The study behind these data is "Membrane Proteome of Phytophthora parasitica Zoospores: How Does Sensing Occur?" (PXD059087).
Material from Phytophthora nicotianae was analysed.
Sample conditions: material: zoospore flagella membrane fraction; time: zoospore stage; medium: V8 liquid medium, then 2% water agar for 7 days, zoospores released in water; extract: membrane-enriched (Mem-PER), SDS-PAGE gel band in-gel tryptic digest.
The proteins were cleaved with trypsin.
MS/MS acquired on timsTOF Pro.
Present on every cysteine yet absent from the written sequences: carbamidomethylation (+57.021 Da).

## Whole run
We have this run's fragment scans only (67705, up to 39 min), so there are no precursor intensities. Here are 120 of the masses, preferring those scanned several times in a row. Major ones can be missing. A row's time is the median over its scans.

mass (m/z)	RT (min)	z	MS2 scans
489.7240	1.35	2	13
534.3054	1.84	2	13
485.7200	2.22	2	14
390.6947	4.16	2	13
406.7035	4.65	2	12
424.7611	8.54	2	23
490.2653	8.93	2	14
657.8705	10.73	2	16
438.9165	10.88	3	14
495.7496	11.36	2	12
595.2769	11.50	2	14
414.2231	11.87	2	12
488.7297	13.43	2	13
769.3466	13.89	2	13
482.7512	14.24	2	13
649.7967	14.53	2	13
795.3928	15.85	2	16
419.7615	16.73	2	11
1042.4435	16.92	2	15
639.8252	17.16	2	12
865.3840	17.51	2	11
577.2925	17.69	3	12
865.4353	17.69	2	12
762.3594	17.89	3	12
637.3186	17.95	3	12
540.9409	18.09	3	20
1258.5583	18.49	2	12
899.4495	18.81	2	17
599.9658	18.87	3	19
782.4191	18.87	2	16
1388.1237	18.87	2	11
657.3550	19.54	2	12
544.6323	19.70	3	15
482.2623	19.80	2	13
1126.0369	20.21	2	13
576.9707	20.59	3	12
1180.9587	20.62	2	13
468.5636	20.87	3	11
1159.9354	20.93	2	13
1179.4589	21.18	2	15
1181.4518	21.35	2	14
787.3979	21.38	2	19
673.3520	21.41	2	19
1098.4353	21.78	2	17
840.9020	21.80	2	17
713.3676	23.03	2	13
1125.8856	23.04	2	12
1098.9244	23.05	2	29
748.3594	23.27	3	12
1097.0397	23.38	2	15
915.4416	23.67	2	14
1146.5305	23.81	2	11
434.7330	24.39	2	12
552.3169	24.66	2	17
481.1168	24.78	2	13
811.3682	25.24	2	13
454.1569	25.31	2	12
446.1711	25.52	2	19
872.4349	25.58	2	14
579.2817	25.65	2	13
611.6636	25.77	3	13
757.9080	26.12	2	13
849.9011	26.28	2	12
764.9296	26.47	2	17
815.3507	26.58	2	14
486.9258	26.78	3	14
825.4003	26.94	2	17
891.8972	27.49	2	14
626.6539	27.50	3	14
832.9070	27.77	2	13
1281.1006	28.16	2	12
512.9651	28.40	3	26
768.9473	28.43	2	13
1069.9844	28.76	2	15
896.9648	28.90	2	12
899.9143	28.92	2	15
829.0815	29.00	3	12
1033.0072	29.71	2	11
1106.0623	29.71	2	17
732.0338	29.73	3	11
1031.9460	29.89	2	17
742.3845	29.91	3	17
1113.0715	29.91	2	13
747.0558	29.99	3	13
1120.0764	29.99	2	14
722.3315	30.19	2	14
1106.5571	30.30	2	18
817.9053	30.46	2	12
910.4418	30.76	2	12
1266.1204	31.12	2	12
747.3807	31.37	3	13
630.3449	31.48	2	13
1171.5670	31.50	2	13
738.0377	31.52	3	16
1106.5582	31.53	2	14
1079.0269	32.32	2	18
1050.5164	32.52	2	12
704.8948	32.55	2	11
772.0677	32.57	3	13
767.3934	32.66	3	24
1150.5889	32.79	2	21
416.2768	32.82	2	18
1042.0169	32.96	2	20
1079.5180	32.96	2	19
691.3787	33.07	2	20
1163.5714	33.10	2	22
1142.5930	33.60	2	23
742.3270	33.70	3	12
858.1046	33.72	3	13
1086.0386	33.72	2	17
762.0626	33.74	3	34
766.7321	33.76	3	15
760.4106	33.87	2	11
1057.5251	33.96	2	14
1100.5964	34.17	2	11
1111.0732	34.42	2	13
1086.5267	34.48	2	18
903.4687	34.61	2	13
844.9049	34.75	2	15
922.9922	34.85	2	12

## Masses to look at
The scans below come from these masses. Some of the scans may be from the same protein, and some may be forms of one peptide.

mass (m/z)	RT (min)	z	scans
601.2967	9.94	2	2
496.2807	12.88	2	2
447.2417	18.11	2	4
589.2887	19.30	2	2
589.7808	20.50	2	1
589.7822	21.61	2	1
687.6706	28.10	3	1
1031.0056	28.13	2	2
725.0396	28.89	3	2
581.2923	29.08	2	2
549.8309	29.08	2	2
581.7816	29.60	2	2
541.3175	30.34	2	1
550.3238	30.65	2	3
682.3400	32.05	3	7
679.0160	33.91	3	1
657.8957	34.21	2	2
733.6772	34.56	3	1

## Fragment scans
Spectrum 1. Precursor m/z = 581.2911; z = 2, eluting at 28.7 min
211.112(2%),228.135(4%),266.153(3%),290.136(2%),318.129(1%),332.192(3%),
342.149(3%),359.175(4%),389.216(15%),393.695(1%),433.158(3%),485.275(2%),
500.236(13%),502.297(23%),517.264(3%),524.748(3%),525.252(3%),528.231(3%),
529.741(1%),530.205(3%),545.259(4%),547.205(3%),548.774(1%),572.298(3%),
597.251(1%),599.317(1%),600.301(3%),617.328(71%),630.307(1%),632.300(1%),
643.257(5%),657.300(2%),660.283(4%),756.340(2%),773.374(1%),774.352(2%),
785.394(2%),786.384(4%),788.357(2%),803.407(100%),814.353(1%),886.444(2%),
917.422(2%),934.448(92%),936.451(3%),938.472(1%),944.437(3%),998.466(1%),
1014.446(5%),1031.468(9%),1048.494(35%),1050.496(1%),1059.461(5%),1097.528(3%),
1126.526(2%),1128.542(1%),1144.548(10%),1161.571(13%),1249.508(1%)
What each peak is: y3 332.192, y4 389.216, y5 502.297, y6 617.328, y7 803.407, y8 934.448, y9 1048.494, y9(2+) 524.748, b2 228.135, b3 359.175, b4 545.259, b5 660.283, b6 773.374, y5-NH3 485.275, y6-H2O 599.317, y6-NH3 600.301, y7-H2O 785.394, y7-NH3 786.384, y7-NH3(2+) 393.695, y8-NH3 917.422, y9-NH3 1031.468, b3-NH3 342.149, b4-NH3 528.231, b5-NH3 643.257, b6-NH3 756.340, a4 517.264, p 1161.571, MW internal 318.129, MWD internal 433.158, y9(2+) iso1 525.252
ID: LNMWDIGGQK (0.99)
Protein: ADP-ribosylation factor-like protein 3 (AM587_10001320, W2M668)

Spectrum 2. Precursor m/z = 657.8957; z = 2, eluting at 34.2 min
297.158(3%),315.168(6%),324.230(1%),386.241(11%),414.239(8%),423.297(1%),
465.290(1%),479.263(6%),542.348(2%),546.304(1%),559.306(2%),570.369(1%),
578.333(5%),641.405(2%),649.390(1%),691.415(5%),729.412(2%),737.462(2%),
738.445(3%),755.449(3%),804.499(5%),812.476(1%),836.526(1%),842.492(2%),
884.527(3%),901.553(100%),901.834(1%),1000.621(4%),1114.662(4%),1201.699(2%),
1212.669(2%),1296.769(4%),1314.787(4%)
What each peak is: y4 479.263, y5 578.333, y6 691.415, y7 804.499, y8 901.553, y9 1000.621, y10 1114.662, y11 1201.699, b3 315.168, b4 414.239, b7 737.462, b8 836.526, y8-NH3 884.527, b3-H2O 297.158, a4 386.241, p 1314.787, PIL internal 324.230, VPIL internal 423.297, PILVF internal 570.369, PILVFA internal 641.405
ID: LSNVPILVFANK (0.99)
Protein: ADP-ribosylation factor-like protein 3 (AM587_10001320, W2M668)

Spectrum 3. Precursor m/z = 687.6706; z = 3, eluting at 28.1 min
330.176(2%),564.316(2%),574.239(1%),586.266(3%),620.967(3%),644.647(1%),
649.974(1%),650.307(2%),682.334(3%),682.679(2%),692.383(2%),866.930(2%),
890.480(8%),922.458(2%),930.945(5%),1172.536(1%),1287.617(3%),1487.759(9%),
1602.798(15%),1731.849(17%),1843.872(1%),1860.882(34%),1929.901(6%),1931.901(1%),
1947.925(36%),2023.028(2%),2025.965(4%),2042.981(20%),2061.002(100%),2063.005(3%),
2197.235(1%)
What each peak is: y5 564.316, y6 692.383, y8 890.480, y13 1487.759, y14 1602.798, y15 1731.849, y16 1860.882, y16(2+) 930.945, y16(3+) 620.967, y17 1947.925, y17(3+) 649.974, b5 574.239, b10(2+) 586.266, y16-NH3 1843.872, y17-H2O 1929.901, p 2061.002, y17(3+) iso1 650.307
ID: LSEEDISHIM[Oxidation]PTQGFNVK (0.90)
Protein: ADP-ribosylation factor-like protein 3 (AM587_10001320, W2M668)

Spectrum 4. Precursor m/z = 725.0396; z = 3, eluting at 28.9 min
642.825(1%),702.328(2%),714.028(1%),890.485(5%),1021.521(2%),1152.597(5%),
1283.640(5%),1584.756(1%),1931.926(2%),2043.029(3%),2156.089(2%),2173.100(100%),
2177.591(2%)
What each peak is: y8 890.485, y9 1021.521, y17 1931.926, b6 702.328, b10 1152.597, b11 1283.640, p 2173.100
ID: KLSEEDISHIMPTQGFNVK (0.60)
Protein: ADP-ribosylation factor-like protein 3 (AM587_10001320, W2M668), if the peptide is right

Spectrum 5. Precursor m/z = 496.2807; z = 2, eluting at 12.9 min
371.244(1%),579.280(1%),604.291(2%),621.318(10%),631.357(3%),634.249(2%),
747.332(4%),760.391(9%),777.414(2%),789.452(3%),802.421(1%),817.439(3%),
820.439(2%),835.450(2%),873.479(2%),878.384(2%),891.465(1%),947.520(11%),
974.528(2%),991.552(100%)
What each peak is: y4 621.318, y5 777.414, b3 371.244, b5 631.357, b6 817.439, y4-NH3 604.291, y5-NH3 760.391, y6-NH3 873.479, p 991.552
ID: TIRPYWR (0.85) or TLRPYWR (0.05)
Protein: ADP-ribosylation factor-like protein 3 (AM587_10001320, W2M668)

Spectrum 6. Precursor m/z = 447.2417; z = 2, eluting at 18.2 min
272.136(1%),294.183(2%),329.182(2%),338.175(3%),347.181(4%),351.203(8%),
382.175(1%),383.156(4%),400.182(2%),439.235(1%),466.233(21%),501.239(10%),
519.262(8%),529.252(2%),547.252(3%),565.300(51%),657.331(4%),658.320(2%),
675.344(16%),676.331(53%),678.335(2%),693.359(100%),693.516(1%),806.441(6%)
What each peak is: y2 294.183, y3 351.203, y4 466.233, y5 565.300, y6 693.359, y6(2+) 347.181, y7 806.441, b3 329.182, y6-H2O 675.344, y6-NH3 676.331, y6-H2O(2+) 338.175, QVDG internal 400.182
ID: SLQVDGFK (0.99)
Protein: ADP-ribosylation factor-like protein 3 (AM587_10001320, W2M668)

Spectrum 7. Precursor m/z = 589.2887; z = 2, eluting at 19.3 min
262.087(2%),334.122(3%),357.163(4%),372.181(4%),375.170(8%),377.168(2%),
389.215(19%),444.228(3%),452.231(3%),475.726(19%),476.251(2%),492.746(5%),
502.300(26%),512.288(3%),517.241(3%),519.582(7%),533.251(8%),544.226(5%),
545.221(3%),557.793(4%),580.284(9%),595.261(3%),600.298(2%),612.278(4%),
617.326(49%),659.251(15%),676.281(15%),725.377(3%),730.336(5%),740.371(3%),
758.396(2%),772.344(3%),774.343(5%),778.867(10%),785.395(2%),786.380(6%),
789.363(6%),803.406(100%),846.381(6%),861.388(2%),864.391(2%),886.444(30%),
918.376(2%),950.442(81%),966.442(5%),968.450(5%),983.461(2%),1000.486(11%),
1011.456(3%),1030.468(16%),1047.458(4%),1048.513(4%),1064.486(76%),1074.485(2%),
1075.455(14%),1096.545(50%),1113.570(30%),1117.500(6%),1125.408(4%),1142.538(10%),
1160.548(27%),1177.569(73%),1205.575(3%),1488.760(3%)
Against scan 1, the neutral mass is about 16.00 Da heavier. The peaks in common include that scan's y4, y5, y6 and y7. Shifted by that mass: that scan's b3 to 375.170, b5 to 676.281, b6 to 789.363, y8 to 950.442, y9 to 1064.486.
What each peak is: y4 389.215, y5 502.300, y6 617.326, y7 803.406, y8 950.442, y8(2+) 475.726, y9 1064.486, b3 375.170, b5 676.281, b6 789.363, b7 846.381, y6-NH3 600.298, y7-H2O 785.395, y7-NH3 786.380, y8-CH4SO 886.444, y9-CH4SO 1000.486, y9-NH3 1047.458, b3-H2O 357.163, b4-NH3 544.226, b5-CH4SO 612.278, b5-NH3 659.251, p-H2O(2+) 580.284, p 1177.569, NM[Oxidation] internal 262.087, M[Oxidation]W internal 334.122
ID: LNM[Oxidation]WDIGGQK (0.99)
Protein: ADP-ribosylation factor-like protein 3 (AM587_10001320, W2M668)

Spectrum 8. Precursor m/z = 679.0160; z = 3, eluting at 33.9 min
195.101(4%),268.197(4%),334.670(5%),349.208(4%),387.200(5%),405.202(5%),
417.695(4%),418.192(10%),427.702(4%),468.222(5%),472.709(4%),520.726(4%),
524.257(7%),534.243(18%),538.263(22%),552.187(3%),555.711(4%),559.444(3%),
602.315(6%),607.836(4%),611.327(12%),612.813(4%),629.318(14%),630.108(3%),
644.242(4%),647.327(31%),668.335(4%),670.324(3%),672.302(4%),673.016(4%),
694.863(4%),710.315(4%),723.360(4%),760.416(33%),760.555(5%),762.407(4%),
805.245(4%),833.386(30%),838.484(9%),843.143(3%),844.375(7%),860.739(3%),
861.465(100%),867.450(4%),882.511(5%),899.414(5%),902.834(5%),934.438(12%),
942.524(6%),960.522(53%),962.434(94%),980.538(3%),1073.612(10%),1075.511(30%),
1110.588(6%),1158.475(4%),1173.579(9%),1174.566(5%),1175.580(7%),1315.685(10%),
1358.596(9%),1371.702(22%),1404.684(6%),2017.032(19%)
What each peak is: y3 405.202, y4 534.243, y5 647.327, y6 760.416, y7 861.465, y8 960.522, y9 1073.612, b5 629.318, b7 833.386, b8 962.434, b9 1075.511, b9(2+) 538.263, b10 1174.566, b12(2+) 694.863, y8-H2O 942.524, b6-H2O 668.335, b6-H2O(2+) 334.670, b8-H2O(2+) 472.709, b10-CH4SO 1110.588, b12-NH3 1371.702, a8 934.438, p-H2O(3+) 673.016
ID: RLEETGM[Oxidation]ELVTLLEEEK (0.99)
Protein: ADP-ribosylation factor-like protein 3 (AM587_10001320, W2M668)

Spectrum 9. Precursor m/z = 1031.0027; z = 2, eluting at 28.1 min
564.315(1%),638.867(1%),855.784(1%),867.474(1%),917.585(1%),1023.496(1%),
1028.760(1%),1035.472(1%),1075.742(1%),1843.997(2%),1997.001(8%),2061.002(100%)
What each peak is: y5 564.315, p 2061.002
ID: LSEEDISHIM[Oxidation]PTQGFNVK (0.60)
Protein: ADP-ribosylation factor-like protein 3 (AM587_10001320, W2M668), if the peptide is right

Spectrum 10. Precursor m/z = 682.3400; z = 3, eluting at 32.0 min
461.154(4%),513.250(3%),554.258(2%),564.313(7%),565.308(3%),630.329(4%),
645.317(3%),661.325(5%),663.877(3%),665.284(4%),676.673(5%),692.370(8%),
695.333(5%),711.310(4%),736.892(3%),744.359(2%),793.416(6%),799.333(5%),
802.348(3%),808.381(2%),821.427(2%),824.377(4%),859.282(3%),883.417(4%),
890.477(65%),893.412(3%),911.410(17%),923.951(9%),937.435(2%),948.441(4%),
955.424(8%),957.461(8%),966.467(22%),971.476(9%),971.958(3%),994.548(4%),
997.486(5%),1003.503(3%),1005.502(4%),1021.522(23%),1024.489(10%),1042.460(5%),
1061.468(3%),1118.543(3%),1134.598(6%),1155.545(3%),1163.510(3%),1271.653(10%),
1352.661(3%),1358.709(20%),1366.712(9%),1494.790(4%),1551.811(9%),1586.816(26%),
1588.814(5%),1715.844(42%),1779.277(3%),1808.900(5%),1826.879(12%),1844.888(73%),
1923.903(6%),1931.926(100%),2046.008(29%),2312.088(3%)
Against scan 3, the neutral mass is about 15.99 Da lighter. The peaks in common include that scan's y5, y6 and y8. Moved by the same mass: that scan's y14 to 1586.816, y15 to 1715.844, y16 to 1844.888, y17 to 1931.926.
What each peak is: y5 564.313, y6 692.370, y7 793.416, y8 890.477, y9 1021.522, y10 1134.598, y11 1271.653, y12 1358.709, y14 1586.816, y15 1715.844, y16 1844.888, y17 1931.926, y17(2+) 966.467, b8 911.410, b9 1024.489, b10 1155.545, y9-H2O 1003.503, y16-H2O 1826.879, y17-H2O(2+) 957.461, b8-H2O 893.412, a8 883.417, p-NH3(3+) 676.673, SEED internal 461.154
ID: LSEEDISHIMPTQGFNVK (0.99)
Protein: ADP-ribosylation factor-like protein 3 (AM587_10001320, W2M668)

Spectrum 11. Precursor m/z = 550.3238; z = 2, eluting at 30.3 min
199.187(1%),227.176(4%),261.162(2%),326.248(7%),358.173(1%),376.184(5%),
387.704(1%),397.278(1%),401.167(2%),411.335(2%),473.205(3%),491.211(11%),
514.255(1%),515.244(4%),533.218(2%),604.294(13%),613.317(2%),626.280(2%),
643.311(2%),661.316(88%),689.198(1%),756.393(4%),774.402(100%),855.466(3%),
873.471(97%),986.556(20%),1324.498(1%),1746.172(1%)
What each peak is: y4 376.184, y5 491.211, y6 604.294, y7 661.316, y8 774.402, y8(2+) 387.704, y9 873.471, y10 986.556, b2 227.176, b3 326.248, y4-H2O 358.173, y5-H2O 473.205, y7-H2O 643.311, y8-H2O 756.393, y9-H2O 855.466, GLDN[Deamidated] internal 401.167
ID: ILVLGLDN[Deamidated]GGK (0.98)
Protein: ADP-ribosylation factor-like protein 3 (AM587_10001320, W2M668)

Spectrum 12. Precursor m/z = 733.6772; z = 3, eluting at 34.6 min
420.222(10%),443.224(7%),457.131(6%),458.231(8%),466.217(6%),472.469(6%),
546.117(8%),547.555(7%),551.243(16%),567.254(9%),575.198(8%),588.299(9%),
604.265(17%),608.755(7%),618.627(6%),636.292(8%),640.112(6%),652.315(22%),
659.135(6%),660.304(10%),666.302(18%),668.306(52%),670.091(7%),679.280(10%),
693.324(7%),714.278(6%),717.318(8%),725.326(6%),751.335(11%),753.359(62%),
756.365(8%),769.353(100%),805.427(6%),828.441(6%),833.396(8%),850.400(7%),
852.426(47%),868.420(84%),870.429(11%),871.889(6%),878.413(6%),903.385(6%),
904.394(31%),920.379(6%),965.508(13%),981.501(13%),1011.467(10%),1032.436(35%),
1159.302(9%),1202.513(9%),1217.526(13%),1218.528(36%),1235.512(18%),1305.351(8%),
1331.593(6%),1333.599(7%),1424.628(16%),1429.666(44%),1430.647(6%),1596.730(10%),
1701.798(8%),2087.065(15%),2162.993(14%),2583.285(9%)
What each peak is: y4 420.222, y5 567.254, y6 668.306, y7 769.353, y8 868.420, y9 981.501, b5 458.231, b9 903.385, b10 1032.436, b11 1218.528, b12 1331.593, b13 1430.647, y7-H2O 751.335, y8-H2O 850.400, y14-NH3 1596.730
ID: TGEGLQEGMEWIVTTM[Oxidation]STGR (0.90)
Protein: ADP-ribosylation factor-like protein 3 (AM587_10001320, W2M668)

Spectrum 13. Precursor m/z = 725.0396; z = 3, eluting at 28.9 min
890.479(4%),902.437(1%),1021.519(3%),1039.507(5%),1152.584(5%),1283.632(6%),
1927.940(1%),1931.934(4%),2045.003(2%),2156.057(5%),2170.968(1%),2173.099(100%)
Relative to scan 10, this peptide measures about 128.10 Da heavier. Recurring here: that scan's y8, y9 and y17. Moved by the same mass: that scan's b8 to 1039.507 (b9 here), b9 to 1152.584 (b10 here), b10 to 1283.632 (b11 here).
What each peak is: y8 890.479, y9 1021.519, y17 1931.934, y18 2045.003, b8 902.437, b9 1039.507, b10 1152.584, b11 1283.632, b17 1927.940, p 2173.099
ID: KLSEEDISHIMPTQGFNVK (0.90)
Protein: ADP-ribosylation factor-like protein 3 (AM587_10001320, W2M668)

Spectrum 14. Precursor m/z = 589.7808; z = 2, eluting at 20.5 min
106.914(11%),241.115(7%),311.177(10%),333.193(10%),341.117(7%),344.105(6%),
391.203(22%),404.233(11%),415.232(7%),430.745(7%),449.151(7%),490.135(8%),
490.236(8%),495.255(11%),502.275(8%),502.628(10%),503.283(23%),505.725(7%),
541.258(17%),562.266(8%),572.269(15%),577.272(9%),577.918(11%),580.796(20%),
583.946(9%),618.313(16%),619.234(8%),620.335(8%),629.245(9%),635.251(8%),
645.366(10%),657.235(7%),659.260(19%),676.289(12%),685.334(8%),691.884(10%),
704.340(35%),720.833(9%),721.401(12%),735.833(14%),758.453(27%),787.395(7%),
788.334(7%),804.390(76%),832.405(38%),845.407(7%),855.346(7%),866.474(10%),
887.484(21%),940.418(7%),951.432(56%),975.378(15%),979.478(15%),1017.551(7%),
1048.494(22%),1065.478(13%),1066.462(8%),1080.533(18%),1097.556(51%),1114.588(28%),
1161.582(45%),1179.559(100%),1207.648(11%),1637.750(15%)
Against scan 7, this peptide measures about 0.98 Da heavier. Recurring here: that scan's b5. Moved by the same mass: that scan's y5 to 503.283, y6 to 618.313, y7 to 804.390, y8 to 951.432, y9 to 1065.478.
What each peak is: y5 503.283, y6 618.313, y7 804.390, y8 951.432, y9 1065.478, b5 676.289, b5-NH3 659.260, M[Oxidation]WD internal 449.151
ID: LNM[Oxidation]WDIGGQ[Deamidated]K (0.95)
Protein: ADP-ribosylation factor-like protein 3 (AM587_10001320, W2M668)

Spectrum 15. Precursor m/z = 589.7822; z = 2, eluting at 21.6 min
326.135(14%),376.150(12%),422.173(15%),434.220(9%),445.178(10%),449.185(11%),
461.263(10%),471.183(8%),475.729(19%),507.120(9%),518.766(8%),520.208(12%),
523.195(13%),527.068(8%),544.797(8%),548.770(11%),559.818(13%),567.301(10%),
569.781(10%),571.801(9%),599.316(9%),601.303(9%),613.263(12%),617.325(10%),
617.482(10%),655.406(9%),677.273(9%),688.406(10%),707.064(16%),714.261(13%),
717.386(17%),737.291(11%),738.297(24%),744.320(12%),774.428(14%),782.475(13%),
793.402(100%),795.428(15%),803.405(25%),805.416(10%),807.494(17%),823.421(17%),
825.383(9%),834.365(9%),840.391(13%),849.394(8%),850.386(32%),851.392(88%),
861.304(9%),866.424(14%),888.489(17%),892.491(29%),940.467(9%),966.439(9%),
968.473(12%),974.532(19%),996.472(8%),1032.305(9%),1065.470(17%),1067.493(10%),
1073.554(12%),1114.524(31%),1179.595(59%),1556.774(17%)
Relative to scan 7, the neutral mass is about 0.99 Da heavier. The peaks in common include scan 7's y6, y7 and y8(2+). Shifted by that mass: scan 7's b3 to 376.150, b5 to 677.273, y9 to 1065.470.
What each peak is: y6 617.325, y7 803.405, y8(2+) 475.729, y9 1065.470, b3 376.150, b5 677.273, y6-H2O 599.316, b5-CH4SO 613.263, b8-CH4SO 840.391
ID: LN[Deamidated]M[Oxidation]WDIGGQK (0.80)
Protein: ADP-ribosylation factor-like protein 3 (AM587_10001320, W2M668), if the peptide is right

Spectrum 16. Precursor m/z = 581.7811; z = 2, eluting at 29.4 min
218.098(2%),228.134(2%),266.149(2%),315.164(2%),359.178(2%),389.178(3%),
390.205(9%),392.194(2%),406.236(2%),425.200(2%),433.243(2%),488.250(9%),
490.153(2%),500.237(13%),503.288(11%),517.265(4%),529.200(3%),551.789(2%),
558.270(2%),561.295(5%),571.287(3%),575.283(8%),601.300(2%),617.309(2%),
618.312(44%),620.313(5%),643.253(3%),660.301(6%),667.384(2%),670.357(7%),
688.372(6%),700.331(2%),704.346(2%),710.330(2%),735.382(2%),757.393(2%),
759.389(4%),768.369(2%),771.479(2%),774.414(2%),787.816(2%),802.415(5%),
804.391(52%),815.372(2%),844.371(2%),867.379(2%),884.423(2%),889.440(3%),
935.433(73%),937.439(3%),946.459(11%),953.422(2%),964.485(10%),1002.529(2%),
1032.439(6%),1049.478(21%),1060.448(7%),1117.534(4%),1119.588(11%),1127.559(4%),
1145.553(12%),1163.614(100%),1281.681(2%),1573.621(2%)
Against scan 1, the neutral mass is about 0.98 Da heavier. Recurring here: that scan's b2 and b3. Moved by the same mass: that scan's y4 to 390.205, y5 to 503.288, y6 to 618.312, y7 to 804.391, y8 to 935.433.
What each peak is: y4 390.205, y5 503.288, y6 618.312, y7 804.391, y8 935.433, y9 1049.478, b2 228.134, b3 359.178, y9-NH3 1032.439, b5-NH3 643.253
ID: LNMWDIGGQ[Deamidated]K (0.95)
Protein: ADP-ribosylation factor-like protein 3 (AM587_10001320, W2M668)

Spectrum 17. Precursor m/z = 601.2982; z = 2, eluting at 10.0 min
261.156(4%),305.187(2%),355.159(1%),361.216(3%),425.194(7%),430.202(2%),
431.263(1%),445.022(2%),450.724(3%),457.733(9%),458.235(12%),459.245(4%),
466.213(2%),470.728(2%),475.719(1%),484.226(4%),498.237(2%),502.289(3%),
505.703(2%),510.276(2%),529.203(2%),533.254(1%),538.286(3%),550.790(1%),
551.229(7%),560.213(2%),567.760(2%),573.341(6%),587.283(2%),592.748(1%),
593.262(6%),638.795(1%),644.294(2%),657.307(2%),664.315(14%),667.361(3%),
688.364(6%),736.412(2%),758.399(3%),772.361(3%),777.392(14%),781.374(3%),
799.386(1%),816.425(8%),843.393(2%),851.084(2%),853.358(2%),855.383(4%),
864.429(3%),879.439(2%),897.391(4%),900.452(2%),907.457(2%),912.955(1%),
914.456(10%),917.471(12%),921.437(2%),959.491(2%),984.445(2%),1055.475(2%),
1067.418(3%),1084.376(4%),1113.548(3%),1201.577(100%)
What each peak is: y3 305.187, y6 664.315, y7 777.392, y8 914.456, y8(2+) 457.733, b3 425.194, b4 538.286, b7 897.391, b8 984.445, b9 1055.475
ID: TWHIQACSAK (0.99)
Protein: ADP-ribosylation factor-like protein 3 (AM587_10001320, W2M668)

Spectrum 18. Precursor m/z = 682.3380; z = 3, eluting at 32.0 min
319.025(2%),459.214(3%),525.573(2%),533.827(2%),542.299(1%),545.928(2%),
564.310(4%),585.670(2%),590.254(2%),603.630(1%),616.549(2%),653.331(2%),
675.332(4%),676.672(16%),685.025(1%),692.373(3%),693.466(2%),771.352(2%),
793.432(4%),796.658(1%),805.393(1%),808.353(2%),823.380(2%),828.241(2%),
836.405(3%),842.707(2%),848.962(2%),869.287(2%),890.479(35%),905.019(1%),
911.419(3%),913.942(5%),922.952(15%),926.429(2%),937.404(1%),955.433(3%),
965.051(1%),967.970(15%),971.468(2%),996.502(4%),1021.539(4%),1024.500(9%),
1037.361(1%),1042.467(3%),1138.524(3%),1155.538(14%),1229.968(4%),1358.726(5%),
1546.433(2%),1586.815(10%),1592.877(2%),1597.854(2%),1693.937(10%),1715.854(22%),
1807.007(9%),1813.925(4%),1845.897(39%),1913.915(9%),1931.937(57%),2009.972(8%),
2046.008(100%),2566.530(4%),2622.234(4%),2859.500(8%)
The same precursor as scan 10 and at about the same time. Shared peaks include scan 10's y5, y6, y7, y8, y9, y14, y15 and y17.
What each peak is: y5 564.310, y6 692.373, y7 793.432, y8 890.479, y9 1021.539, y14 1586.815, y15 1715.854, y16(2+) 922.952, y17 1931.937, b4 459.214, b8 911.419, b9 1024.500, b10 1155.538, y16-H2O(2+) 913.942, y17-H2O 1913.915, a9 996.502, p-NH3(3+) 676.672
ID: LSEEDISHIMPTQGFNVK (0.99)
Protein: ADP-ribosylation factor-like protein 3 (AM587_10001320, W2M668)

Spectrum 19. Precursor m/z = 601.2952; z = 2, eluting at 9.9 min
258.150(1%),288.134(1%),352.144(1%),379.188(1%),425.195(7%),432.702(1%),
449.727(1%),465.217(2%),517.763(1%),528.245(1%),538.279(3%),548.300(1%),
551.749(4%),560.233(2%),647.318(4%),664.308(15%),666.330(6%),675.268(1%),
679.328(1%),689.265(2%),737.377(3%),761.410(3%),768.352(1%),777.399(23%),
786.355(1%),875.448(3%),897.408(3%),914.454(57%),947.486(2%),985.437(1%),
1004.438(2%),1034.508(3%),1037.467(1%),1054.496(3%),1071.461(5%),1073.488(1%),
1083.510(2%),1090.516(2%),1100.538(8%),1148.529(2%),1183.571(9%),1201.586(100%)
The same precursor as scan 17 and at about the same time. Recurring here: that scan's b3, b4, b7, y6, y7 and y8.
What each peak is: y4 465.217, y6 664.308, y7 777.399, y8 914.454, y9 1100.538, b2 288.134, b3 425.195, b4 538.279, b5 666.330, b6 737.377, b7 897.408, b9(2+) 528.245, y9-NH3 1083.510, b9-H2O 1037.467, p 1201.586
ID: TWHIQACSAK (0.99)
Protein: ADP-ribosylation factor-like protein 3 (AM587_10001320, W2M668)

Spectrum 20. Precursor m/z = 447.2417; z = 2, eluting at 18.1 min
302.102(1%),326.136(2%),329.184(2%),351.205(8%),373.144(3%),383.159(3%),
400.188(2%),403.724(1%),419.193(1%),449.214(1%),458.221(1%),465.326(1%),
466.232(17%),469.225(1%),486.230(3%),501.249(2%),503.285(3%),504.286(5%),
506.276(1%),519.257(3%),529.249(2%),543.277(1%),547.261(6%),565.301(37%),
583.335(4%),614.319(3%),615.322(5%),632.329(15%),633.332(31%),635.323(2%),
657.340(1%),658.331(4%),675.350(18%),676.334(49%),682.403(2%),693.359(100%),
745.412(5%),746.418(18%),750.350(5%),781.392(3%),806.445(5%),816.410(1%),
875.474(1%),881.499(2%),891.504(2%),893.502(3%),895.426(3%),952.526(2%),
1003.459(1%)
Same precursor as scan 6 and at about the same time. The peaks in common include scan 6's b3, y3, y4, y5, y6 and y7.
What each peak is: y3 351.205, y4 466.232, y5 565.301, y6 693.359, y7 806.445, y7(2+) 403.724, b3 329.184, b5 543.277, y6-H2O 675.350, y6-NH3 676.334, QVDG internal 400.188, VDGF internal 419.193
ID: SLQVDGFK (0.99)
Protein: ADP-ribosylation factor-like protein 3 (AM587_10001320, W2M668)

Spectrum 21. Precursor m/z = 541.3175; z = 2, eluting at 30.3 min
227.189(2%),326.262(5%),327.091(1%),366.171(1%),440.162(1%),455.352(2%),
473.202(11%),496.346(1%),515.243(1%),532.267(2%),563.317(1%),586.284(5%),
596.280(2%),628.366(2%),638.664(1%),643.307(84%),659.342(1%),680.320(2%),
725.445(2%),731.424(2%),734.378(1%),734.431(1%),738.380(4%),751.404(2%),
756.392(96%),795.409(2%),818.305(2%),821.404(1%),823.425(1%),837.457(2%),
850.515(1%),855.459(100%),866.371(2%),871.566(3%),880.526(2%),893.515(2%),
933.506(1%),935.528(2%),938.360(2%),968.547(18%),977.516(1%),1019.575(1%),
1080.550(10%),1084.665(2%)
Relative to scan 11, the neutral mass is about 18.01 Da lighter. Moved by the same mass: that scan's y5 to 473.202, y6 to 586.284, y7 to 643.307, y8 to 756.392, y9 to 855.459.
What each peak is: y5 473.202, y6 586.284, y7 643.307, y8 756.392, y9 855.459, y10 968.547, b5 496.346, b10 935.528, y8-H2O 738.380, y9-H2O 837.457
ID: ILVLGLDN[Ammonia-loss]GGK (0.70)
Protein: ADP-ribosylation factor-like protein 3 (AM587_10001320, W2M668), if the peptide is right

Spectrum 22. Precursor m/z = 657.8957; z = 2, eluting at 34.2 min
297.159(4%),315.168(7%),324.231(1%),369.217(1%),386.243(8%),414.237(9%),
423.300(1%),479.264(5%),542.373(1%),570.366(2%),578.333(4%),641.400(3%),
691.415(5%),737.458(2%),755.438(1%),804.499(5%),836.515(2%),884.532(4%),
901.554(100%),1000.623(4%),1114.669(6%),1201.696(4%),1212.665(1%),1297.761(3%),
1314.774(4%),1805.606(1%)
The same precursor as scan 2 and at about the same time. The peaks in common include that scan's y4, y5, y6, y7, y8, y9, y10 and y11.
What each peak is: y4 479.264, y5 578.333, y6 691.415, y7 804.499, y8 901.554, y9 1000.623, y10 1114.669, y11 1201.696, b3 315.168, b4 414.237, b7 737.458, y8-NH3 884.532, b3-H2O 297.159, a4 386.243, PIL internal 324.231, VPIL internal 423.300, PILVF internal 570.366, PILVFA internal 641.400
ID: LSNVPILVFANK (0.99)
Protein: ADP-ribosylation factor-like protein 3 (AM587_10001320, W2M668)

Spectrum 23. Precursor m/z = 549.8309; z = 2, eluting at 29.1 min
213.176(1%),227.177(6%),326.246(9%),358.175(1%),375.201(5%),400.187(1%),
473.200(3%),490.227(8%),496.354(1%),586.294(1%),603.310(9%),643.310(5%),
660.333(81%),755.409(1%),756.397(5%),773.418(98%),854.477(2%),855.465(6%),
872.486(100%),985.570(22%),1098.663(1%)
Compared with scan 11, the neutral mass is about 0.99 Da lighter. Recurring here: that scan's b2 and b3. Shifted by that mass: scan 11's y4 to 375.201, y5 to 490.227, y6 to 603.310, y7 to 660.333, y8 to 773.418.
What each peak is: y4 375.201, y5 490.227, y6 603.310, y7 660.333, y8 773.418, y9 872.486, y10 985.570, b2 227.177, b3 326.246, b5 496.354, y4-NH3 358.175, y5-NH3 473.200, y7-NH3 643.310, y8-H2O 755.409, y8-NH3 756.397, y9-H2O 854.477, y9-NH3 855.465, GLDN internal 400.187
ID: ILVLGLDNGGK (0.99)
Protein: ADP-ribosylation factor-like protein 3 (AM587_10001320, W2M668)

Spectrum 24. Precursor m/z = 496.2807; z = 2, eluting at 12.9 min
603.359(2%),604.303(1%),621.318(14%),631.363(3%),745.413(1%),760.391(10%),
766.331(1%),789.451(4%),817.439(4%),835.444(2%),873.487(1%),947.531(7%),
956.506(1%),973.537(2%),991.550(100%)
Same precursor as scan 5 and at about the same time. The peaks in common include scan 5's b5, b6 and y4.
What each peak is: y4 621.318, b5 631.363, b6 817.439, y5-NH3 760.391, y6-NH3 873.487, a5 603.359, p 991.550
ID: TIRPYWR (0.80) or TLRPYWR (0.05)
Protein: ADP-ribosylation factor-like protein 3 (AM587_10001320, W2M668)

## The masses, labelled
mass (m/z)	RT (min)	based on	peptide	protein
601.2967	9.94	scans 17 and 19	TWHIQACSAK	ADP-ribosylation factor-like protein 3 (W2M668)
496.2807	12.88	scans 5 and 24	TIRPYWR	ADP-ribosylation factor-like protein 3 (W2M668)
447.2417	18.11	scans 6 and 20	SLQVDGFK	ADP-ribosylation factor-like protein 3 (W2M668)
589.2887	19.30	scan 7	LNM[Oxidation]WDIGGQK	ADP-ribosylation factor-like protein 3 (W2M668)
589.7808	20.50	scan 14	LNM[Oxidation]WDIGGQ[Deamidated]K	ADP-ribosylation factor-like protein 3 (W2M668)
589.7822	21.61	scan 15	LN[Deamidated]M[Oxidation]WDIGGQK (uncertain)	ADP-ribosylation factor-like protein 3 (W2M668), if the peptide is right
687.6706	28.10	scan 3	LSEEDISHIM[Oxidation]PTQGFNVK	ADP-ribosylation factor-like protein 3 (W2M668)
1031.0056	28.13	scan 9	LSEEDISHIM[Oxidation]PTQGFNVK (uncertain)	ADP-ribosylation factor-like protein 3 (W2M668), if the peptide is right
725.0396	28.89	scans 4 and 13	KLSEEDISHIMPTQGFNVK	ADP-ribosylation factor-like protein 3 (W2M668)
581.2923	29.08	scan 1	LNMWDIGGQK	ADP-ribosylation factor-like protein 3 (W2M668)
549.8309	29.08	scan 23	ILVLGLDNGGK	ADP-ribosylation factor-like protein 3 (W2M668)
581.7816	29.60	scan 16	LNMWDIGGQ[Deamidated]K	ADP-ribosylation factor-like protein 3 (W2M668)
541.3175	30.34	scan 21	ILVLGLDN[Ammonia-loss]GGK (uncertain)	ADP-ribosylation factor-like protein 3 (W2M668), if the peptide is right
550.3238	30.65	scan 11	ILVLGLDN[Deamidated]GGK	ADP-ribosylation factor-like protein 3 (W2M668)
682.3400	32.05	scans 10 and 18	LSEEDISHIMPTQGFNVK	ADP-ribosylation factor-like protein 3 (W2M668)
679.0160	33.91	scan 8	RLEETGM[Oxidation]ELVTLLEEEK	ADP-ribosylation factor-like protein 3 (W2M668)
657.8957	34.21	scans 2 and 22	LSNVPILVFANK	ADP-ribosylation factor-like protein 3 (W2M668)
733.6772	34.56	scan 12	TGEGLQEGMEWIVTTM[Oxidation]STGR	ADP-ribosylation factor-like protein 3 (W2M668)

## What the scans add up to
- Scans 1, 2, 3, 5, 6, 7, 8, 10, 11, 12, 13, 14, 16, 17, 18, 19, 20, 22, 23 and 24: 10 peptides of ADP-ribosylation factor-like protein 3 (AM587_10001320, W2M668). These scans cover residues 19-29, 35-78, 98-126 and 151-180 of its 183 residues. Scans 4, 9, 15 and 21 may belong here too.